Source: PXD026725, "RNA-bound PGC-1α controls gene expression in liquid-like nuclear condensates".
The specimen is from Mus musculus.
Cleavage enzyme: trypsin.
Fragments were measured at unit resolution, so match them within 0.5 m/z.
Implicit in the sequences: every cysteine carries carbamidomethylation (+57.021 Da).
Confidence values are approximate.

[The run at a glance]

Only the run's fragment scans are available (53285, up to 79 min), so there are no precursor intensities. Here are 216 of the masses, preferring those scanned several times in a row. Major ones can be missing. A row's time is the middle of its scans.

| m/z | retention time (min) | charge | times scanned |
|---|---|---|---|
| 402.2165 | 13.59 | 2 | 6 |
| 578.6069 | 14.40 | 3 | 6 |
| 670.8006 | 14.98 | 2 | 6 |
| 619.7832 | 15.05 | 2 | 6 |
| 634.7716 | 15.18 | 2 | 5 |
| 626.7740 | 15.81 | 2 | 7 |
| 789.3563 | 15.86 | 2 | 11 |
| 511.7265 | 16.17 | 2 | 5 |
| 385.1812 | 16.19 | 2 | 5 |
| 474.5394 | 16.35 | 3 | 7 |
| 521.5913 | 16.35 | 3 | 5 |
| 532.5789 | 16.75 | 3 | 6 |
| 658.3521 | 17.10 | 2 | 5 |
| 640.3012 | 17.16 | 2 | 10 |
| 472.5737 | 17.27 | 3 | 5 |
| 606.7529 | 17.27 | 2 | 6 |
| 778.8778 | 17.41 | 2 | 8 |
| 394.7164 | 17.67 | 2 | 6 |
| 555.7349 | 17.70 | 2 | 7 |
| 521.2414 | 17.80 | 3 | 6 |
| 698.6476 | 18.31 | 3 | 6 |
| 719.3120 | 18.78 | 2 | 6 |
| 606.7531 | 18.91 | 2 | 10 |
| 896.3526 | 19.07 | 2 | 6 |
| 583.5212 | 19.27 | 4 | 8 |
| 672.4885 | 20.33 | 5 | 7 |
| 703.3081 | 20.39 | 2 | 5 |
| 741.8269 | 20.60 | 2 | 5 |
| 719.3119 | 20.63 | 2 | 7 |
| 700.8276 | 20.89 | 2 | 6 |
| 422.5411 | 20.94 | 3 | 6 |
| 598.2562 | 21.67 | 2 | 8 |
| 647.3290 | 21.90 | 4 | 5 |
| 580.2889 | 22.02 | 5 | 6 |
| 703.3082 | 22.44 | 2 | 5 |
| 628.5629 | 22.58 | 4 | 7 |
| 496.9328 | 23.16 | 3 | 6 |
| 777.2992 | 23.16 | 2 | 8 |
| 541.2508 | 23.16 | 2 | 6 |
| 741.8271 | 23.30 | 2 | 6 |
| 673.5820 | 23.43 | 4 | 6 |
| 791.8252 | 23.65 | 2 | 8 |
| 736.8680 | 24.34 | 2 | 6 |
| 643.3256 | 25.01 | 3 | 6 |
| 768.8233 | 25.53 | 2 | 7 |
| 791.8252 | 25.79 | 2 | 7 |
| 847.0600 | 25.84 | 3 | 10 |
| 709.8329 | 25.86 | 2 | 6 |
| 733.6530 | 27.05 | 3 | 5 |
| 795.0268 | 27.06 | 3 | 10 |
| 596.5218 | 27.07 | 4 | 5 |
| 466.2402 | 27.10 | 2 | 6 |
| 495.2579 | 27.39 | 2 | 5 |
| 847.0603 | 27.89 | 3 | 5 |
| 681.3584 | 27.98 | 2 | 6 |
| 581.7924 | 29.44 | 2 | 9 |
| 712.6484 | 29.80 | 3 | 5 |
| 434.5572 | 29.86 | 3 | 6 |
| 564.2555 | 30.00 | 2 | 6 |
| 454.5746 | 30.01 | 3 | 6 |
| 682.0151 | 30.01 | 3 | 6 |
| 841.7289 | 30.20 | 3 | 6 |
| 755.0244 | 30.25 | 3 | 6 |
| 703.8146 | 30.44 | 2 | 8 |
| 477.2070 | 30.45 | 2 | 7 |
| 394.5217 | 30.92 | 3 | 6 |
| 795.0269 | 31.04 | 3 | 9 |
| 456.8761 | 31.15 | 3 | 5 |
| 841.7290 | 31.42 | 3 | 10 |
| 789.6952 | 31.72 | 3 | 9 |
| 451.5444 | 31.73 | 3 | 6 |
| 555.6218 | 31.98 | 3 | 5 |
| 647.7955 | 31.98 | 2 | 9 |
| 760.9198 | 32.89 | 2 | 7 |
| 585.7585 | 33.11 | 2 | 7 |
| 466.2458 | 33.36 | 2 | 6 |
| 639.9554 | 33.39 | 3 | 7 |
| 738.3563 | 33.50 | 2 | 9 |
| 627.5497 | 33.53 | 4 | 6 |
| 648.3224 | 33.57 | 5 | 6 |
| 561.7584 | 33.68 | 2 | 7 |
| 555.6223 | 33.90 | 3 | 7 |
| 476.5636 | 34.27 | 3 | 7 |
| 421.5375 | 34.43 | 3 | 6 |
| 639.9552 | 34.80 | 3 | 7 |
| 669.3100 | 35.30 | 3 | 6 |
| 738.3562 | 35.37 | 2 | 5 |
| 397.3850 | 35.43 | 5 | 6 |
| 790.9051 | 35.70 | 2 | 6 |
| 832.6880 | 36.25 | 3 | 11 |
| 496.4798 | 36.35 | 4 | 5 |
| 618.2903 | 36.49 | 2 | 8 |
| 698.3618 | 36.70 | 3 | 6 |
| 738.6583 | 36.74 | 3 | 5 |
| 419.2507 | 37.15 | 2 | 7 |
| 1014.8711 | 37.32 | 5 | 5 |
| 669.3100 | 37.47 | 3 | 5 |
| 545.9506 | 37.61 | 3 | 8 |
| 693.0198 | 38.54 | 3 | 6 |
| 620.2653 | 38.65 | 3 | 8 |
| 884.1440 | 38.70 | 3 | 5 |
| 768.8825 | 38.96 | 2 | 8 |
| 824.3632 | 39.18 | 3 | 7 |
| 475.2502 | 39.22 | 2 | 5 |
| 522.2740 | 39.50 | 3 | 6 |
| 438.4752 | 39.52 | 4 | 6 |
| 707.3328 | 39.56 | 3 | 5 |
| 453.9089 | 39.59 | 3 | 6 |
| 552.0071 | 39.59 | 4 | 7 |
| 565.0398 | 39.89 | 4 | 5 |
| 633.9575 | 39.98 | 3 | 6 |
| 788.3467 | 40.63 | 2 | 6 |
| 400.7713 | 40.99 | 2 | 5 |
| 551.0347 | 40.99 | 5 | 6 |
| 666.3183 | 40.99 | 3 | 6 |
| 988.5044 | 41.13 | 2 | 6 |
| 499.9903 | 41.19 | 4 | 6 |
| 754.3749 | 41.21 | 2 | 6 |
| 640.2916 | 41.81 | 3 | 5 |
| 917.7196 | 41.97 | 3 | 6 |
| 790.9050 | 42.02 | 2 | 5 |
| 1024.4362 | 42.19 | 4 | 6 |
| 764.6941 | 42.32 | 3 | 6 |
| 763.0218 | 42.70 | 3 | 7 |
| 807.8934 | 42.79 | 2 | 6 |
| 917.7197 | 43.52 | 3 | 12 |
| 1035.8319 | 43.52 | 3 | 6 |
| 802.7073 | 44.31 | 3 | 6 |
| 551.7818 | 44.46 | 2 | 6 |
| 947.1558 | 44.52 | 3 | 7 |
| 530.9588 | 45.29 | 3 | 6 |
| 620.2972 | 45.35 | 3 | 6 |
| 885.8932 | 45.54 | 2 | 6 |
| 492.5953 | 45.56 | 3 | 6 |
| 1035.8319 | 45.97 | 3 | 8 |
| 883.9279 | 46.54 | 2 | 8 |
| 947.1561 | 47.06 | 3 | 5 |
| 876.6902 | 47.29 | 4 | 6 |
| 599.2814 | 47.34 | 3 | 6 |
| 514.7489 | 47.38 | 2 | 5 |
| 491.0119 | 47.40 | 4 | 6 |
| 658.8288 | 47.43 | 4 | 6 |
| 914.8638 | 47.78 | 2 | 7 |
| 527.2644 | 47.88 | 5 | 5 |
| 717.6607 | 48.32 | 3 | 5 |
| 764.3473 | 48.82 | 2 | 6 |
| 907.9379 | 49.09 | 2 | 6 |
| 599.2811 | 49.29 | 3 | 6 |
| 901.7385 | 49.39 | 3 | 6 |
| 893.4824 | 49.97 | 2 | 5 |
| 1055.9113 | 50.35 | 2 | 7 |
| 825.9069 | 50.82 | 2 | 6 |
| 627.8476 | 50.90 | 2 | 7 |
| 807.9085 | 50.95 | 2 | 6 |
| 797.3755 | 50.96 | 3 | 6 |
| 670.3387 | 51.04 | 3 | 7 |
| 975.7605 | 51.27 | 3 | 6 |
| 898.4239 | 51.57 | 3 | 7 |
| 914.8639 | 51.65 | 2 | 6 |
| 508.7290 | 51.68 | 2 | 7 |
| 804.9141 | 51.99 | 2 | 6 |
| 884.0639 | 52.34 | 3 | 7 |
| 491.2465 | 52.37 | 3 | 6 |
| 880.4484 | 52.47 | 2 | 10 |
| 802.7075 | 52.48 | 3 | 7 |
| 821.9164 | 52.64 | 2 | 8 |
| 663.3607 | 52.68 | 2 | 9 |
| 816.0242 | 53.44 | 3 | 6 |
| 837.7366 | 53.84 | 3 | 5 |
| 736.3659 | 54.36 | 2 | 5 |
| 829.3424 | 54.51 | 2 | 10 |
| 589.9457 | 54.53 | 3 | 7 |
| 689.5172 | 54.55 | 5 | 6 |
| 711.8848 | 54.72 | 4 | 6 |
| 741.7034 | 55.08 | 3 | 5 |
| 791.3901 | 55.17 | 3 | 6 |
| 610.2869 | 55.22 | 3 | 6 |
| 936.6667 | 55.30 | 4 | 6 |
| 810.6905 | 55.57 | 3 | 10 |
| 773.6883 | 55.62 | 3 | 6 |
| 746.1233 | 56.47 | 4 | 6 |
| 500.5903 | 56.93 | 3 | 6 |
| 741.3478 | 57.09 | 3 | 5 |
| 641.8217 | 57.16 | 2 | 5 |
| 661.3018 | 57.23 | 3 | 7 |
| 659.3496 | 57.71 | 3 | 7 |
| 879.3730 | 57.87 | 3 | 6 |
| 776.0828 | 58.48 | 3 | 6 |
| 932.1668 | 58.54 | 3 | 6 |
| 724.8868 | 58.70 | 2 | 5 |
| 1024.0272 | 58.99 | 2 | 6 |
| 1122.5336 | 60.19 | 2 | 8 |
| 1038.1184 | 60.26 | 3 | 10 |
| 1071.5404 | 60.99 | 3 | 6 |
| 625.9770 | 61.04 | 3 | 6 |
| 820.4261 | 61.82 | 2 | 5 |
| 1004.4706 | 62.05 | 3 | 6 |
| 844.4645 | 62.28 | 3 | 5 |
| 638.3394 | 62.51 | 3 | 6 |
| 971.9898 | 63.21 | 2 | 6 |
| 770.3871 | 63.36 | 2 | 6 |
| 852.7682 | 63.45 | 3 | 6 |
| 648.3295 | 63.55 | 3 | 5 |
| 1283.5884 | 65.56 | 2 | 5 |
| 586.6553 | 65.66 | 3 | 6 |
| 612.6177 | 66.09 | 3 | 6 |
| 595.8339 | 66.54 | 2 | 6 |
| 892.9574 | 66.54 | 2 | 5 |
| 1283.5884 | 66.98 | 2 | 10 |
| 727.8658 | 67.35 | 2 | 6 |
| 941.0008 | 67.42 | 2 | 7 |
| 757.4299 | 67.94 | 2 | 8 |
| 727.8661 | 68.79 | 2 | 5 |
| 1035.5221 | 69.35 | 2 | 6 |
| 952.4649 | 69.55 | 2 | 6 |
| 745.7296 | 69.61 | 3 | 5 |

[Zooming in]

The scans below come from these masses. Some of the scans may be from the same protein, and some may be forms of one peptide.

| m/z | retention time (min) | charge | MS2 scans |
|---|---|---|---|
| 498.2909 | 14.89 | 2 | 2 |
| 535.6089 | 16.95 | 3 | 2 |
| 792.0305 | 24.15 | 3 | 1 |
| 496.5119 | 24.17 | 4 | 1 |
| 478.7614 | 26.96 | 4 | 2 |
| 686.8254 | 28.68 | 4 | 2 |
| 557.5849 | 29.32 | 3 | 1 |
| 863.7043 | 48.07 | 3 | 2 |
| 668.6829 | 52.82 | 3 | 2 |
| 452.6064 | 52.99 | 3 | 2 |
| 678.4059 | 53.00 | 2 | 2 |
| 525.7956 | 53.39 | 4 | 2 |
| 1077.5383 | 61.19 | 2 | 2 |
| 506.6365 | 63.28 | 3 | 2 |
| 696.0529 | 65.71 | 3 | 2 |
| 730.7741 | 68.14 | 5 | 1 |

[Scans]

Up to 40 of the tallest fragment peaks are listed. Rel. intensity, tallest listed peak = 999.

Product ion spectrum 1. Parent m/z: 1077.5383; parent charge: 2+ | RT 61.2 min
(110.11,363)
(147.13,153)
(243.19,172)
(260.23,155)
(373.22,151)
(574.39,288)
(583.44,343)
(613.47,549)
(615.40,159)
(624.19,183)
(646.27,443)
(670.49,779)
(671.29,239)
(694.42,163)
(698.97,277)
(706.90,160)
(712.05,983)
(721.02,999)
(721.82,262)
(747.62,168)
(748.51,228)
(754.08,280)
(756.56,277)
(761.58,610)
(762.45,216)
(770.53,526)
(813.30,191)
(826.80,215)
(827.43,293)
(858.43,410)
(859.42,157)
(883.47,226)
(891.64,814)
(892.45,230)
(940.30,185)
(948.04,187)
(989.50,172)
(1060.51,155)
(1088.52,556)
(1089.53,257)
Candidate sequences:
1) CDVRDPDMVHNTVLELIK, very strong
From: 2,4-dienoyl-CoA reductase [(3E)-enoyl-CoA-producing], mitochondrial (Decr1, Q9CQ62)
Annotated peaks: 147.13 [y1 +K], 260.23 [y2 +I], 373.22 [y3 +L], 615.40 [y5 +LE], 583.44 [y10^2], 940.30 [y16^2], 646.27 [b5], 858.43 [b7 +PD], 989.50 [b8 +M], 1088.52 [b9 +V], 613.47 [b10^2 +H], 670.49 [b11^2 +N], 721.02 [b12^2 +T], 770.53 [b13^2 +V], 891.64 [b15^2 +LE], 948.04 [b16^2 +L], 243.19 [y2-17], 1060.51 [a9], 110.11 [immonium H], 859.42 [b7+i], 1089.53 [b9+i]

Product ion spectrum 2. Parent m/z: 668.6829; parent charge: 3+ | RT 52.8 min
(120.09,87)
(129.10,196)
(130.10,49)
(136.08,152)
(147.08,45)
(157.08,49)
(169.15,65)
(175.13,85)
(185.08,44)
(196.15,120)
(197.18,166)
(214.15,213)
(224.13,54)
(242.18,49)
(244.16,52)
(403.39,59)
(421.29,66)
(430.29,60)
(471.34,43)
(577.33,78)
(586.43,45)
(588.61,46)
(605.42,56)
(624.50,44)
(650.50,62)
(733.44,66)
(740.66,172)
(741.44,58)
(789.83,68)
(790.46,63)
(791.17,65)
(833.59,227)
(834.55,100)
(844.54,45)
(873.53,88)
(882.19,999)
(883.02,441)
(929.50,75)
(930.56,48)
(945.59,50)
Candidate sequences:
1) QLPSVACRYPVSSIEAAR, very strong
From: Lamina-associated polypeptide 2, isoforms alpha/zeta (Tmpo, Q61033)
Annotated peaks: 175.13 [y1 +R], 733.44 [y7], 929.50 [y9 +PV], 740.66 [y13^2], 789.83 [y14^2 +V], 833.59 [y15^2 +S], 882.19 [y16^2 +P], 242.18 [b2 +QL], 844.54 [b15^2], 157.08 [y1-18], 214.15 [a2], 136.08 [immonium Y], 930.56 [y9+i]

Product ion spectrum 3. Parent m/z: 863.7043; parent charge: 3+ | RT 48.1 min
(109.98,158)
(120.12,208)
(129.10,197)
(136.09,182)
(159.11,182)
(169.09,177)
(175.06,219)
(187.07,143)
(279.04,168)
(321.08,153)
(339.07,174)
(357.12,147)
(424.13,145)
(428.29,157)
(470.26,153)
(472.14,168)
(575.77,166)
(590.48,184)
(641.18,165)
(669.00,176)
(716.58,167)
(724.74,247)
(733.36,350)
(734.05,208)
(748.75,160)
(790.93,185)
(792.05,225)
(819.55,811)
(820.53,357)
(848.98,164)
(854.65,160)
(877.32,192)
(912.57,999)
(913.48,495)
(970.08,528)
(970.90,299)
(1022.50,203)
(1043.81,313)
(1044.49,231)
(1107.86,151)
Candidate sequences:
1) EGSTEFDWGDETSRDSEASSVAAR, very strong
From: Protein capicua homolog (Cic, Q924A2)
Annotated peaks: 175.06 [y1 +R], 590.48 [y6], 877.32 [y9 +SEA], 733.36 [y14^2], 819.55 [y16^2 +GD], 912.57 [y17^2 +W], 970.08 [y18^2 +D], 1107.86 [y20^2 +EF], 187.07 [b2 +EG], 169.09 [b2-18], 357.12 [b4-18], 669.00 [y13^2 or b12-18^2], 1043.81 [b19^2 or y19^2], 120.12 [immonium F]

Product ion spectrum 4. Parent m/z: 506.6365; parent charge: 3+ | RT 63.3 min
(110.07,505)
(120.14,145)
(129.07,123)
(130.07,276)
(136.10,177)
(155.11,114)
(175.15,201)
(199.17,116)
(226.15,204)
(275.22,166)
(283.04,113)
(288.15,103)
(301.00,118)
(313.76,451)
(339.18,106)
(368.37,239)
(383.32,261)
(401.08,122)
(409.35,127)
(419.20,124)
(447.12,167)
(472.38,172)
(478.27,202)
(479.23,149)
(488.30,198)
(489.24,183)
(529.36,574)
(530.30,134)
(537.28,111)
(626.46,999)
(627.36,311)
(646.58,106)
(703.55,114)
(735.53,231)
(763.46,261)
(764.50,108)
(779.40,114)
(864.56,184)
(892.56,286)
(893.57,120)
Candidate sequences:
1) LLRPPWEPGALLR, very strong
From: Protein capicua homolog (Cic, Q924A2)
Annotated peaks: 175.15 [y1 +R], 288.15 [y2 +L], 472.38 [y4 +AL], 529.36 [y5 +G], 626.46 [y6 +P], 313.76 [y6^2], 646.58 [y11^2], 383.32 [b3 +LLR], 763.46 [b6 +PPW], 892.56 [b7 +E], 447.12 [b7^2], 199.17 [a2], 530.30 [y5+i], 627.36 [y6+i], 764.50 [b6+i], 893.57 [b7+i]

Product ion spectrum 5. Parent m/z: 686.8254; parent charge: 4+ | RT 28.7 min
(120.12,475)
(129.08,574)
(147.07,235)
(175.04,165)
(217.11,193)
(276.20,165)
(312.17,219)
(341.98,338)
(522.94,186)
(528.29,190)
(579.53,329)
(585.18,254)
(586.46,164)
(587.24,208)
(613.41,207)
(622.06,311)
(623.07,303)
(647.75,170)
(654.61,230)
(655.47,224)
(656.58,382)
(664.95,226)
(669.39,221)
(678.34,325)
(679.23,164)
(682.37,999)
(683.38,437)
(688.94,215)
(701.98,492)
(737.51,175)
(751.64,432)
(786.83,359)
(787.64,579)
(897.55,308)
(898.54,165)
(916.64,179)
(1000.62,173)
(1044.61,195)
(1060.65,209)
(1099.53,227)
Candidate sequences:
1) LSEKPARGGDSGSCVAFQNTPGSEHR, strong
From: Lamina-associated polypeptide 2, isoforms alpha/zeta (Tmpo, Q61033)
Annotated peaks: 175.04 [y1 +R], 312.17 [y2 +H], 528.29 [y4 +SE], 585.18 [y5 +G], 682.37 [y6 +P], 341.98 [y6^2], 897.55 [y8 +NT], 622.06 [b13^2], 701.98 [b14^2 +C], 751.64 [b15^2 +V], 786.83 [b16^2 +A], 120.12 [immonium F], 683.38 [y6+i], 898.54 [y8+i]

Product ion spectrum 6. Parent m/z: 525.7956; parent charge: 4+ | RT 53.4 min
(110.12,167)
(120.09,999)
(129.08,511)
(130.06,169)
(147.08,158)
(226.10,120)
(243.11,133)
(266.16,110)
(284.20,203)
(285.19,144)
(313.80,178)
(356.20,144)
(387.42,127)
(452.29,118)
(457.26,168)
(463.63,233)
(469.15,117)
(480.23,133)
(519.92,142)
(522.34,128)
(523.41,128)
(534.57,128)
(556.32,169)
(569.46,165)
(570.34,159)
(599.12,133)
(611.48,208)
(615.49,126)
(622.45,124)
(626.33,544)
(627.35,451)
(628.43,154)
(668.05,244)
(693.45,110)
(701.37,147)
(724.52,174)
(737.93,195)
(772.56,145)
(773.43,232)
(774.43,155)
Candidate sequences:
1) NKLTVAPFKGGTLFGGEVHK, very strong
From: Lamina-associated polypeptide 2, isoforms alpha/zeta (Tmpo, Q61033)
Annotated peaks: 147.08 [y1 +K], 284.20 [y2 +H], 626.33 [y6], 313.80 [y6^2], 773.43 [y7 +F], 387.42 [y7^2], 615.49 [y12^2], 243.11 [b2 +NK], 356.20 [b3 +L], 457.26 [b4 +T], 556.32 [b5 +V], 724.52 [b7 +AP], 129.08 [y1-18], 266.16 [y2-18], 226.10 [b2-17], 519.92 [b10-18^2], 110.12 [immonium H], 120.09 [immonium F]

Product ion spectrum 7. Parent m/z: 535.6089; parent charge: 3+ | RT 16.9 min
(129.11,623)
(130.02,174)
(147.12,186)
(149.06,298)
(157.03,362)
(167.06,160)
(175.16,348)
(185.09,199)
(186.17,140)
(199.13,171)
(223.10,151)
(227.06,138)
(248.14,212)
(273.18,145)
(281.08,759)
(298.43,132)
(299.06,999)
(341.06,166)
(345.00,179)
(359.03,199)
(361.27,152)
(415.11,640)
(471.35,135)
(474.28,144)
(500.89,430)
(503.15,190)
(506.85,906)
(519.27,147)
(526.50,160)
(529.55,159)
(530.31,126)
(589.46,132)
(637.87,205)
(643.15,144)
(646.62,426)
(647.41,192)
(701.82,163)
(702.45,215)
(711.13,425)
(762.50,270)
Candidate sequences:
1) SPENTEGKDGTKLTK, very strong
From: High mobility group nucleosome-binding domain-containing protein 3 (Hmgn3, Q9DCB1)
Annotated peaks: 147.12 [y1 +K], 248.14 [y2 +T], 361.27 [y3 +L], 647.41 [y6 +GTK], 762.50 [y7 +D], 589.46 [y11^2], 646.62 [y12^2 +N], 711.13 [y13^2 +E], 506.85 [y14^3 +P], 185.09 [b2 +SP], 129.11 [y1-18], 167.06 [b2-18], 157.03 [a2], 471.35 [y4-18 or b9-17^2], 474.28 [y9^2 or y13^3]

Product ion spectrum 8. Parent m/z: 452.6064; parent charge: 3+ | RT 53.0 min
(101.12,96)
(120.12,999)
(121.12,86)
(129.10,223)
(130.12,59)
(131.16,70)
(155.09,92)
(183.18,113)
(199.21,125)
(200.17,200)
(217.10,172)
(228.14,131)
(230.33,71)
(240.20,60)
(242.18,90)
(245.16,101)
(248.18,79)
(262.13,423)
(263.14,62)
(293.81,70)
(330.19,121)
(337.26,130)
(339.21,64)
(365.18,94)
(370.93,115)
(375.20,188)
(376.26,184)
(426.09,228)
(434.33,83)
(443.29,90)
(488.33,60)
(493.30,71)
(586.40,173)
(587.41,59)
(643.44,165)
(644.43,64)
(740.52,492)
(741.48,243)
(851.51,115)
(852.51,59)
Candidate sequences:
1) FNIIQPGPIKTK, very strong
From: 2,4-dienoyl-CoA reductase [(3E)-enoyl-CoA-producing], mitochondrial (Decr1, Q9CQ62)
Annotated peaks: 248.18 [y2 +TK], 376.26 [y3 +K], 586.40 [y5 +PI], 293.81 [y5^2], 643.44 [y6 +G], 740.52 [y7 +P], 370.93 [y7^2], 262.13 [b2 +FN], 375.20 [b3 +I], 488.33 [b4 +I], 434.33 [b8^2], 129.10 [y1-18], 851.51 [y8-17], 120.12 [immonium F], 587.41 [y5+i], 644.43 [y6+i], 741.48 [y7+i], 852.51 [y8-17+i]

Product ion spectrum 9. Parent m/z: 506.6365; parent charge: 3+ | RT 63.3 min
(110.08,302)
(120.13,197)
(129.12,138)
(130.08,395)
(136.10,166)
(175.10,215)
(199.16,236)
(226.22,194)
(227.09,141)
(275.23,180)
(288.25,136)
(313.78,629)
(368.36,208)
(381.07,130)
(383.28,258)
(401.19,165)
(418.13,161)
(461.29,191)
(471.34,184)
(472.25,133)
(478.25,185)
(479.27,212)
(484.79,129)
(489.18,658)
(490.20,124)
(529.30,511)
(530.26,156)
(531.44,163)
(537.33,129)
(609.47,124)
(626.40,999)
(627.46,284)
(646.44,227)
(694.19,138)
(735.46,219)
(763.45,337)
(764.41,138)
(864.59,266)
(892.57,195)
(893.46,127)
Same precursor as scan 4 and at about the same time. Recurring here: scan 4's b6, b7, y1, y2, y5, y6, y6^2 and y11^2.
Candidate sequences:
1) LLRPPWEPGALLR, very strong
From: Protein capicua homolog (Cic, Q924A2)
Annotated peaks: 175.10 [y1 +R], 288.25 [y2 +L], 401.19 [y3 +L], 529.30 [y5 +GA], 626.40 [y6 +P], 313.78 [y6^2], 471.34 [y8^2 +WE], 646.44 [y11^2 +RPP], 383.28 [b3 +LLR], 763.45 [b6 +PPW], 892.57 [b7 +E], 199.16 [a2], 530.26 [y5+i], 627.46 [y6+i], 764.41 [b6+i], 893.46 [b7+i]

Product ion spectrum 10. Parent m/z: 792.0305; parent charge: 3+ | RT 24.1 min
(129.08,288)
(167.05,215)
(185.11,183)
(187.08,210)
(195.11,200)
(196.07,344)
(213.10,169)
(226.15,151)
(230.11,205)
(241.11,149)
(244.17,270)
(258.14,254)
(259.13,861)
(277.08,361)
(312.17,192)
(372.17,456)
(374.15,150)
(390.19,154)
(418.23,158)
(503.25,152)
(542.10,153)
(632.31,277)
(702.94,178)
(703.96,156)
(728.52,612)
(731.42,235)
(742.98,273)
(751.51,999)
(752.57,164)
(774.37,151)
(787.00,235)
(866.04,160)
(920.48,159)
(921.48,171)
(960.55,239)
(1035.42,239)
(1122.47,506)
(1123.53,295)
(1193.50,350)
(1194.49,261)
Candidate sequences:
1) QEAGEEGTAPSANGDTKVEEAQR, very strong
From: High mobility group nucleosome-binding domain-containing protein 3 (Hmgn3, Q9DCB1)
Annotated peaks: 374.15 [y3 +AQR], 503.25 [y4 +E], 632.31 [y5 +E], 731.42 [y6 +V], 960.55 [y8 +TK], 702.94 [y13^2], 751.51 [y14^2 +P], 787.00 [y15^2 +A], 866.04 [y17^2 +GT], 258.14 [b2 +QE], 921.48 [y18-18^2], 241.11 [b2-17], 312.17 [b3-17], 230.11 [a2], 774.37 [a8]

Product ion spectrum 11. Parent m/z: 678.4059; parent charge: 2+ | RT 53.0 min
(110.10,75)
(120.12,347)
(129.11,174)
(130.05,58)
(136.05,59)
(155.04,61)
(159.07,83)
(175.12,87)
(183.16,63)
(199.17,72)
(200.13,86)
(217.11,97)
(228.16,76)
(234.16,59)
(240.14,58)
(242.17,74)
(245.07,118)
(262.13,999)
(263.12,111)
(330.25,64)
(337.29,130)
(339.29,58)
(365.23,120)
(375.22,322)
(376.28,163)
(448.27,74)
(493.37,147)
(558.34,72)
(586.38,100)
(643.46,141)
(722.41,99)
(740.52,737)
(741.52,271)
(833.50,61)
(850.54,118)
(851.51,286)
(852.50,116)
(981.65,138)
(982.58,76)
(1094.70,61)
Same neutral mass as scan 8, in a different charge state and at about the same time. Shared peaks include scan 8's b2, b3, y3, y5, y6 and y7.
Candidate sequences:
1) FNIIQPGPIKTK, very strong
From: 2,4-dienoyl-CoA reductase [(3E)-enoyl-CoA-producing], mitochondrial (Decr1, Q9CQ62)
Annotated peaks: 376.28 [y3 +KTK], 586.38 [y5 +PI], 643.46 [y6 +G], 740.52 [y7 +P], 981.65 [y9 +IQ], 1094.70 [y10 +I], 262.13 [b2 +FN], 375.22 [b3 +I], 129.11 [y1-18], 722.41 [y7-18], 851.51 [y8-17], 245.07 [b2-17], 234.16 [a2], 850.54 [y8-18 or b8-17], 741.52 [y7+i], 852.50 [y8-17+i], 982.58 [y9+i]

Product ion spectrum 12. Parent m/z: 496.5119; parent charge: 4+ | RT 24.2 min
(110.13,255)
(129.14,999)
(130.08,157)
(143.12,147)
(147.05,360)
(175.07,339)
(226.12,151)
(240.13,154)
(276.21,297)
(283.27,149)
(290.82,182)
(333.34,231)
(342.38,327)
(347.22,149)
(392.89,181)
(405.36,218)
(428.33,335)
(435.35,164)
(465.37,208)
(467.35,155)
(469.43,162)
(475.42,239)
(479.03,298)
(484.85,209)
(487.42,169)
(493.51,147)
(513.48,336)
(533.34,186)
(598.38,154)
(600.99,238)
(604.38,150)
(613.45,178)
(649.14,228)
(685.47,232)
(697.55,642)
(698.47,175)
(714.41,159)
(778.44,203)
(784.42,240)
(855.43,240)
Candidate sequences:
1) SSSEAKPASLGLAGGHKETR, very strong
From: Protein capicua homolog (Cic, Q924A2)
Annotated peaks: 276.21 [y2 +TR], 405.36 [y3 +E], 533.34 [y4 +K], 784.42 [y7 +GGH], 392.89 [y7^2], 855.43 [y8 +A], 428.33 [y8^2], 484.85 [y9^2 +L], 513.48 [y10^2 +G], 613.45 [y12^2 +SL], 649.14 [y13^2 +A], 697.55 [y14^2 +P], 465.37 [y14^3], 147.05 [a2], 175.07 [b2 or y1], 110.13 [immonium H]

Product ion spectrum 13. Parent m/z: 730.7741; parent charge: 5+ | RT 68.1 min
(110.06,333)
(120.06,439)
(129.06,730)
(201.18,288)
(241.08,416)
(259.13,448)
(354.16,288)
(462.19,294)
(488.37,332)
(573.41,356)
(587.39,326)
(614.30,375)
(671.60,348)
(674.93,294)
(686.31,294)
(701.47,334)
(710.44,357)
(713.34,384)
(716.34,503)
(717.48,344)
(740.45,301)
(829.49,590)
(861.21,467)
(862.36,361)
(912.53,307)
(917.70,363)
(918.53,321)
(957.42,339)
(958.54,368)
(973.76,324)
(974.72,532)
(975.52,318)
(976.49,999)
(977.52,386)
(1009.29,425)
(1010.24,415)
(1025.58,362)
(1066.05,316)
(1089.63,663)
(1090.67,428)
Candidate sequences:
1) KM(ox)ALIQMGSVEEAVQALIELHNHDLGENHHLR via the M+1 peak, strong
From: Polypyrimidine tract-binding protein 1 (Ptbp1, P17225)
Annotated peaks: 917.70 [y15^2], 716.34 [y18^3 +QAL], 573.41 [b5], 701.47 [b6 +Q], 976.49 [b9 +MGS], 110.06 [immonium H], 977.52 [b9+i]

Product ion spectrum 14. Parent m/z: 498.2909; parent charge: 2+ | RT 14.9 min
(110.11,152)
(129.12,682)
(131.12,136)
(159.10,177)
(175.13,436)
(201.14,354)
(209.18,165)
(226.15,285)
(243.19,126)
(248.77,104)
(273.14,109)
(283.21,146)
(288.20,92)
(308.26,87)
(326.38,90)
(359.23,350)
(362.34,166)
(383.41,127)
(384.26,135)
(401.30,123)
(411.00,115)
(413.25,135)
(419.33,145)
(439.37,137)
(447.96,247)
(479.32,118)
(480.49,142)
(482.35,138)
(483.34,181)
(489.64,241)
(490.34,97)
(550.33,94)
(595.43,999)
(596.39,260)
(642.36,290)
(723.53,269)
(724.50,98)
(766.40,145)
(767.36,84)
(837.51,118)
Candidate sequences:
1) TGNKVHAIR, very strong
From: 2,4-dienoyl-CoA reductase [(3E)-enoyl-CoA-producing], mitochondrial (Decr1, Q9CQ62)
Annotated peaks: 175.13 [y1 +R], 288.20 [y2 +I], 359.23 [y3 +A], 248.77 [y4^2 +H], 595.43 [y5 +V], 723.53 [y6 +K], 362.34 [y6^2], 837.51 [y7 +N], 419.33 [y7^2], 447.96 [y8^2 +G], 159.10 [b2 +TG], 273.14 [b3 +N], 401.30 [b4 +K], 201.14 [b4^2], 479.32 [y4-17], 384.26 [b4-17], 482.35 [b5-18], 483.34 [b5-17], 131.12 [a2], 110.11 [immonium H], 596.39 [y5+i], 724.50 [y6+i]

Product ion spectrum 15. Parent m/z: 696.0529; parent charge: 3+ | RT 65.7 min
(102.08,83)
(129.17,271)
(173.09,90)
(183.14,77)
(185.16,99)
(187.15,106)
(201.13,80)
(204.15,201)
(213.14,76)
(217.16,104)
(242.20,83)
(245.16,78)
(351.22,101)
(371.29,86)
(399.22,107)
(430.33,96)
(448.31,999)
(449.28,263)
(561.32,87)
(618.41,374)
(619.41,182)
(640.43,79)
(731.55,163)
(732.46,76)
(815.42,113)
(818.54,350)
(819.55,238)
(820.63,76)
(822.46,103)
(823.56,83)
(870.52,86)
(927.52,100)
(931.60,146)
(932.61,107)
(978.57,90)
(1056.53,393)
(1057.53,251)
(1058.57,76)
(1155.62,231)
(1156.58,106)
Candidate sequences:
1) KLPSDVTEGEVISLGLPFGK, very strong
From: Polypyrimidine tract-binding protein 1 (Ptbp1, P17225)
Annotated peaks: 204.15 [y2 +GK], 351.22 [y3 +F], 448.31 [y4 +P], 561.32 [y5 +L], 618.41 [y6 +G], 731.55 [y7 +L], 818.54 [y8 +S], 931.60 [y9 +I], 242.20 [b2 +KL], 640.43 [b6], 371.29 [b7^2 +T], 870.52 [b8 +E], 927.52 [b9 +G], 1056.53 [b10 +E], 1155.62 [b11 +V], 129.17 [y1-18], 187.15 [y2-17], 430.33 [y4-18], 449.28 [y4+i], 619.41 [y6+i], 732.46 [y7+i], 819.55 [y8+i], 932.61 [y9+i], 1057.53 [b10+i], 1156.58 [b11+i]

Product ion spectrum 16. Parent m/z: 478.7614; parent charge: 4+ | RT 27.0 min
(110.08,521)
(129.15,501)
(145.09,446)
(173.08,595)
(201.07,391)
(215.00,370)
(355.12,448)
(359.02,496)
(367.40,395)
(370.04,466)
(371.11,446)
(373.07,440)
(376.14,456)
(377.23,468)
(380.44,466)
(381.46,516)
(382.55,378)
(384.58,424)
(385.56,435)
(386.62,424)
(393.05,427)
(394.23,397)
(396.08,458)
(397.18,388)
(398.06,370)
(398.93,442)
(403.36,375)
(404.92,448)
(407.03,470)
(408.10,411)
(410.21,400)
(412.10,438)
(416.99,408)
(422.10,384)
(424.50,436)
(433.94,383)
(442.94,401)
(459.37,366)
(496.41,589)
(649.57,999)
Candidate sequences:
1) ATAEEISSKTGNKVHAIR, strong
From: 2,4-dienoyl-CoA reductase [(3E)-enoyl-CoA-producing], mitochondrial (Decr1, Q9CQ62)
Annotated peaks: 359.02 [y3 +AIR], 496.41 [y4 +H], 649.57 [y12^2], 173.08 [b2 +AT], 373.07 [b4 +AE], 459.37 [b9^2], 145.09 [a2], 110.08 [immonium H]

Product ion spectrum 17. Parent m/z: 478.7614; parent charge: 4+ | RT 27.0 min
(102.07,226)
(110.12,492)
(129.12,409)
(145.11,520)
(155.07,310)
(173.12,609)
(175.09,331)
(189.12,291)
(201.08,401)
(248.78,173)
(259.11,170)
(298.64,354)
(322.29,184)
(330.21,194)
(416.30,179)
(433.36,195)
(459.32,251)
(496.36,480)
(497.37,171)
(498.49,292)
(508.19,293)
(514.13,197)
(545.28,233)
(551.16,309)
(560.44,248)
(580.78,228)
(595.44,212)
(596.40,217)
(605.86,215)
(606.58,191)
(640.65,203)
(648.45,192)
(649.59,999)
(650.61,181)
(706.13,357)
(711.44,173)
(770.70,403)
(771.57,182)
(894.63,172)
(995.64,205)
Same precursor as scan 16 and at about the same time. The peaks in common include that scan's b2, b9^2, y4 and y12^2.
Candidate sequences:
1) ATAEEISSKTGNKVHAIR, very strong
From: 2,4-dienoyl-CoA reductase [(3E)-enoyl-CoA-producing], mitochondrial (Decr1, Q9CQ62)
Annotated peaks: 175.09 [y1 +R], 496.36 [y4 +HAI], 248.78 [y4^2], 595.44 [y5 +V], 894.63 [y8 +GNK], 995.64 [y9 +T], 498.49 [y9^2], 605.86 [y11^2 +SK], 649.59 [y12^2 +S], 433.36 [y12^3], 706.13 [y13^2 +I], 770.70 [y14^2 +E], 514.13 [y14^3], 580.78 [y16^3 +AE], 173.12 [b2 +AT], 459.32 [b9^2], 640.65 [y12-18^2], 155.07 [b2-18], 145.11 [a2], 110.12 [immonium H], 497.37 [y4+i]

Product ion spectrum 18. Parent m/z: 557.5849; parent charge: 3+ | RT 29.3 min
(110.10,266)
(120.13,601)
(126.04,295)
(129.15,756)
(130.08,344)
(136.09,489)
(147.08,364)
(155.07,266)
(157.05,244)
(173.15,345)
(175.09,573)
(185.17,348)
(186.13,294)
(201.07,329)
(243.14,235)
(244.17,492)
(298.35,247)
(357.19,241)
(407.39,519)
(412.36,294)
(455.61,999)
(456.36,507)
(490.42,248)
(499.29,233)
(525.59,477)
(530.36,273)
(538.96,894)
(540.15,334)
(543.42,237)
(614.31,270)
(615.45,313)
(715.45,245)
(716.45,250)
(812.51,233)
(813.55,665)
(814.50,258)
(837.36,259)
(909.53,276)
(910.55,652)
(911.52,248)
Candidate sequences:
1) (ac)-AAESGELIGACEFM(ox)K, weak
From: Dual specificity protein phosphatase CDC14A (Cdc14a, Q6GQT0), if the peptide is right
Annotated peaks: 147.08 [y1 +K], 185.17 [b2 +(ac)-AA], 813.55 [b8], 407.39 [b8^2], 129.15 [y1-18], 157.05 [a2], 120.13 [immonium F], 814.50 [b8+i]

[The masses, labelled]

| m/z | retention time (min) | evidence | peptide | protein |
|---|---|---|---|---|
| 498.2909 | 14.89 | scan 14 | TGNKVHAIR | Decr1 |
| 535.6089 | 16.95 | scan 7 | SPENTEGKDGTKLTK | Hmgn3 |
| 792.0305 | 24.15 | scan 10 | QEAGEEGTAPSANGDTKVEEAQR | Hmgn3 |
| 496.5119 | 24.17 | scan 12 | SSSEAKPASLGLAGGHKETR | Cic |
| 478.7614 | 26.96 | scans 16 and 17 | ATAEEISSKTGNKVHAIR | Decr1 |
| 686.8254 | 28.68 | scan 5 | LSEKPARGGDSGSCVAFQNTPGSEHR | Tmpo |
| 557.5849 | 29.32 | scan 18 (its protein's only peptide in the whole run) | (ac)-AAESGELIGACEFM(ox)K (uncertain) | Cdc14a, if the peptide is right (rests on one peptide) |
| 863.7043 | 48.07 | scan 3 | EGSTEFDWGDETSRDSEASSVAAR | Cic |
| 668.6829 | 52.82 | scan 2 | QLPSVACRYPVSSIEAAR | Tmpo |
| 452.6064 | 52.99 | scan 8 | FNIIQPGPIKTK | Decr1 |
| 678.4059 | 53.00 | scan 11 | FNIIQPGPIKTK | Decr1 |
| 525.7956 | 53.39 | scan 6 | NKLTVAPFKGGTLFGGEVHK | Tmpo |
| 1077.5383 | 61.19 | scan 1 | CDVRDPDMVHNTVLELIK | Decr1 |
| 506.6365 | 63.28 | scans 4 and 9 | LLRPPWEPGALLR | Cic |
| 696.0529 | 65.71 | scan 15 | KLPSDVTEGEVISLGLPFGK | Ptbp1 |
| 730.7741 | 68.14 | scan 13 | KM(ox)ALIQMGSVEEAVQALIELHNHDLGENHHLR via the M+1 peak | Ptbp1 |

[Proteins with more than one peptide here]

- Scans 1, 8, 11, 14, 16 and 17: 4 peptides of 2,4-dienoyl-CoA reductase [(3E)-enoyl-CoA-producing], mitochondrial (Decr1, Q9CQ62). These scans cover residues 98-133 and 235-246 of its 335 residues.
- Scans 2, 5 and 6: 3 peptides of Lamina-associated polypeptide 2, isoforms alpha/zeta (Tmpo, Q61033). These scans cover residues 430-455, 511-528 and 665-684 of its 693 residues.
- Scans 3, 4, 9 and 12: 3 peptides of Protein capicua homolog (Cic, Q924A2). These scans cover residues 336-348, 551-574 and 1184-1203 of its 2510 residues.
- Scans 7 and 10: 2 peptides of High mobility group nucleosome-binding domain-containing protein 3 (Hmgn3, Q9DCB1). These scans cover residues 6-20 and 68-90 of its 99 residues.
- Scans 13 and 15: 2 peptides of Polypyrimidine tract-binding protein 1 (Ptbp1, P17225). These scans cover residues 64-83 and 516-547 of its 555 residues.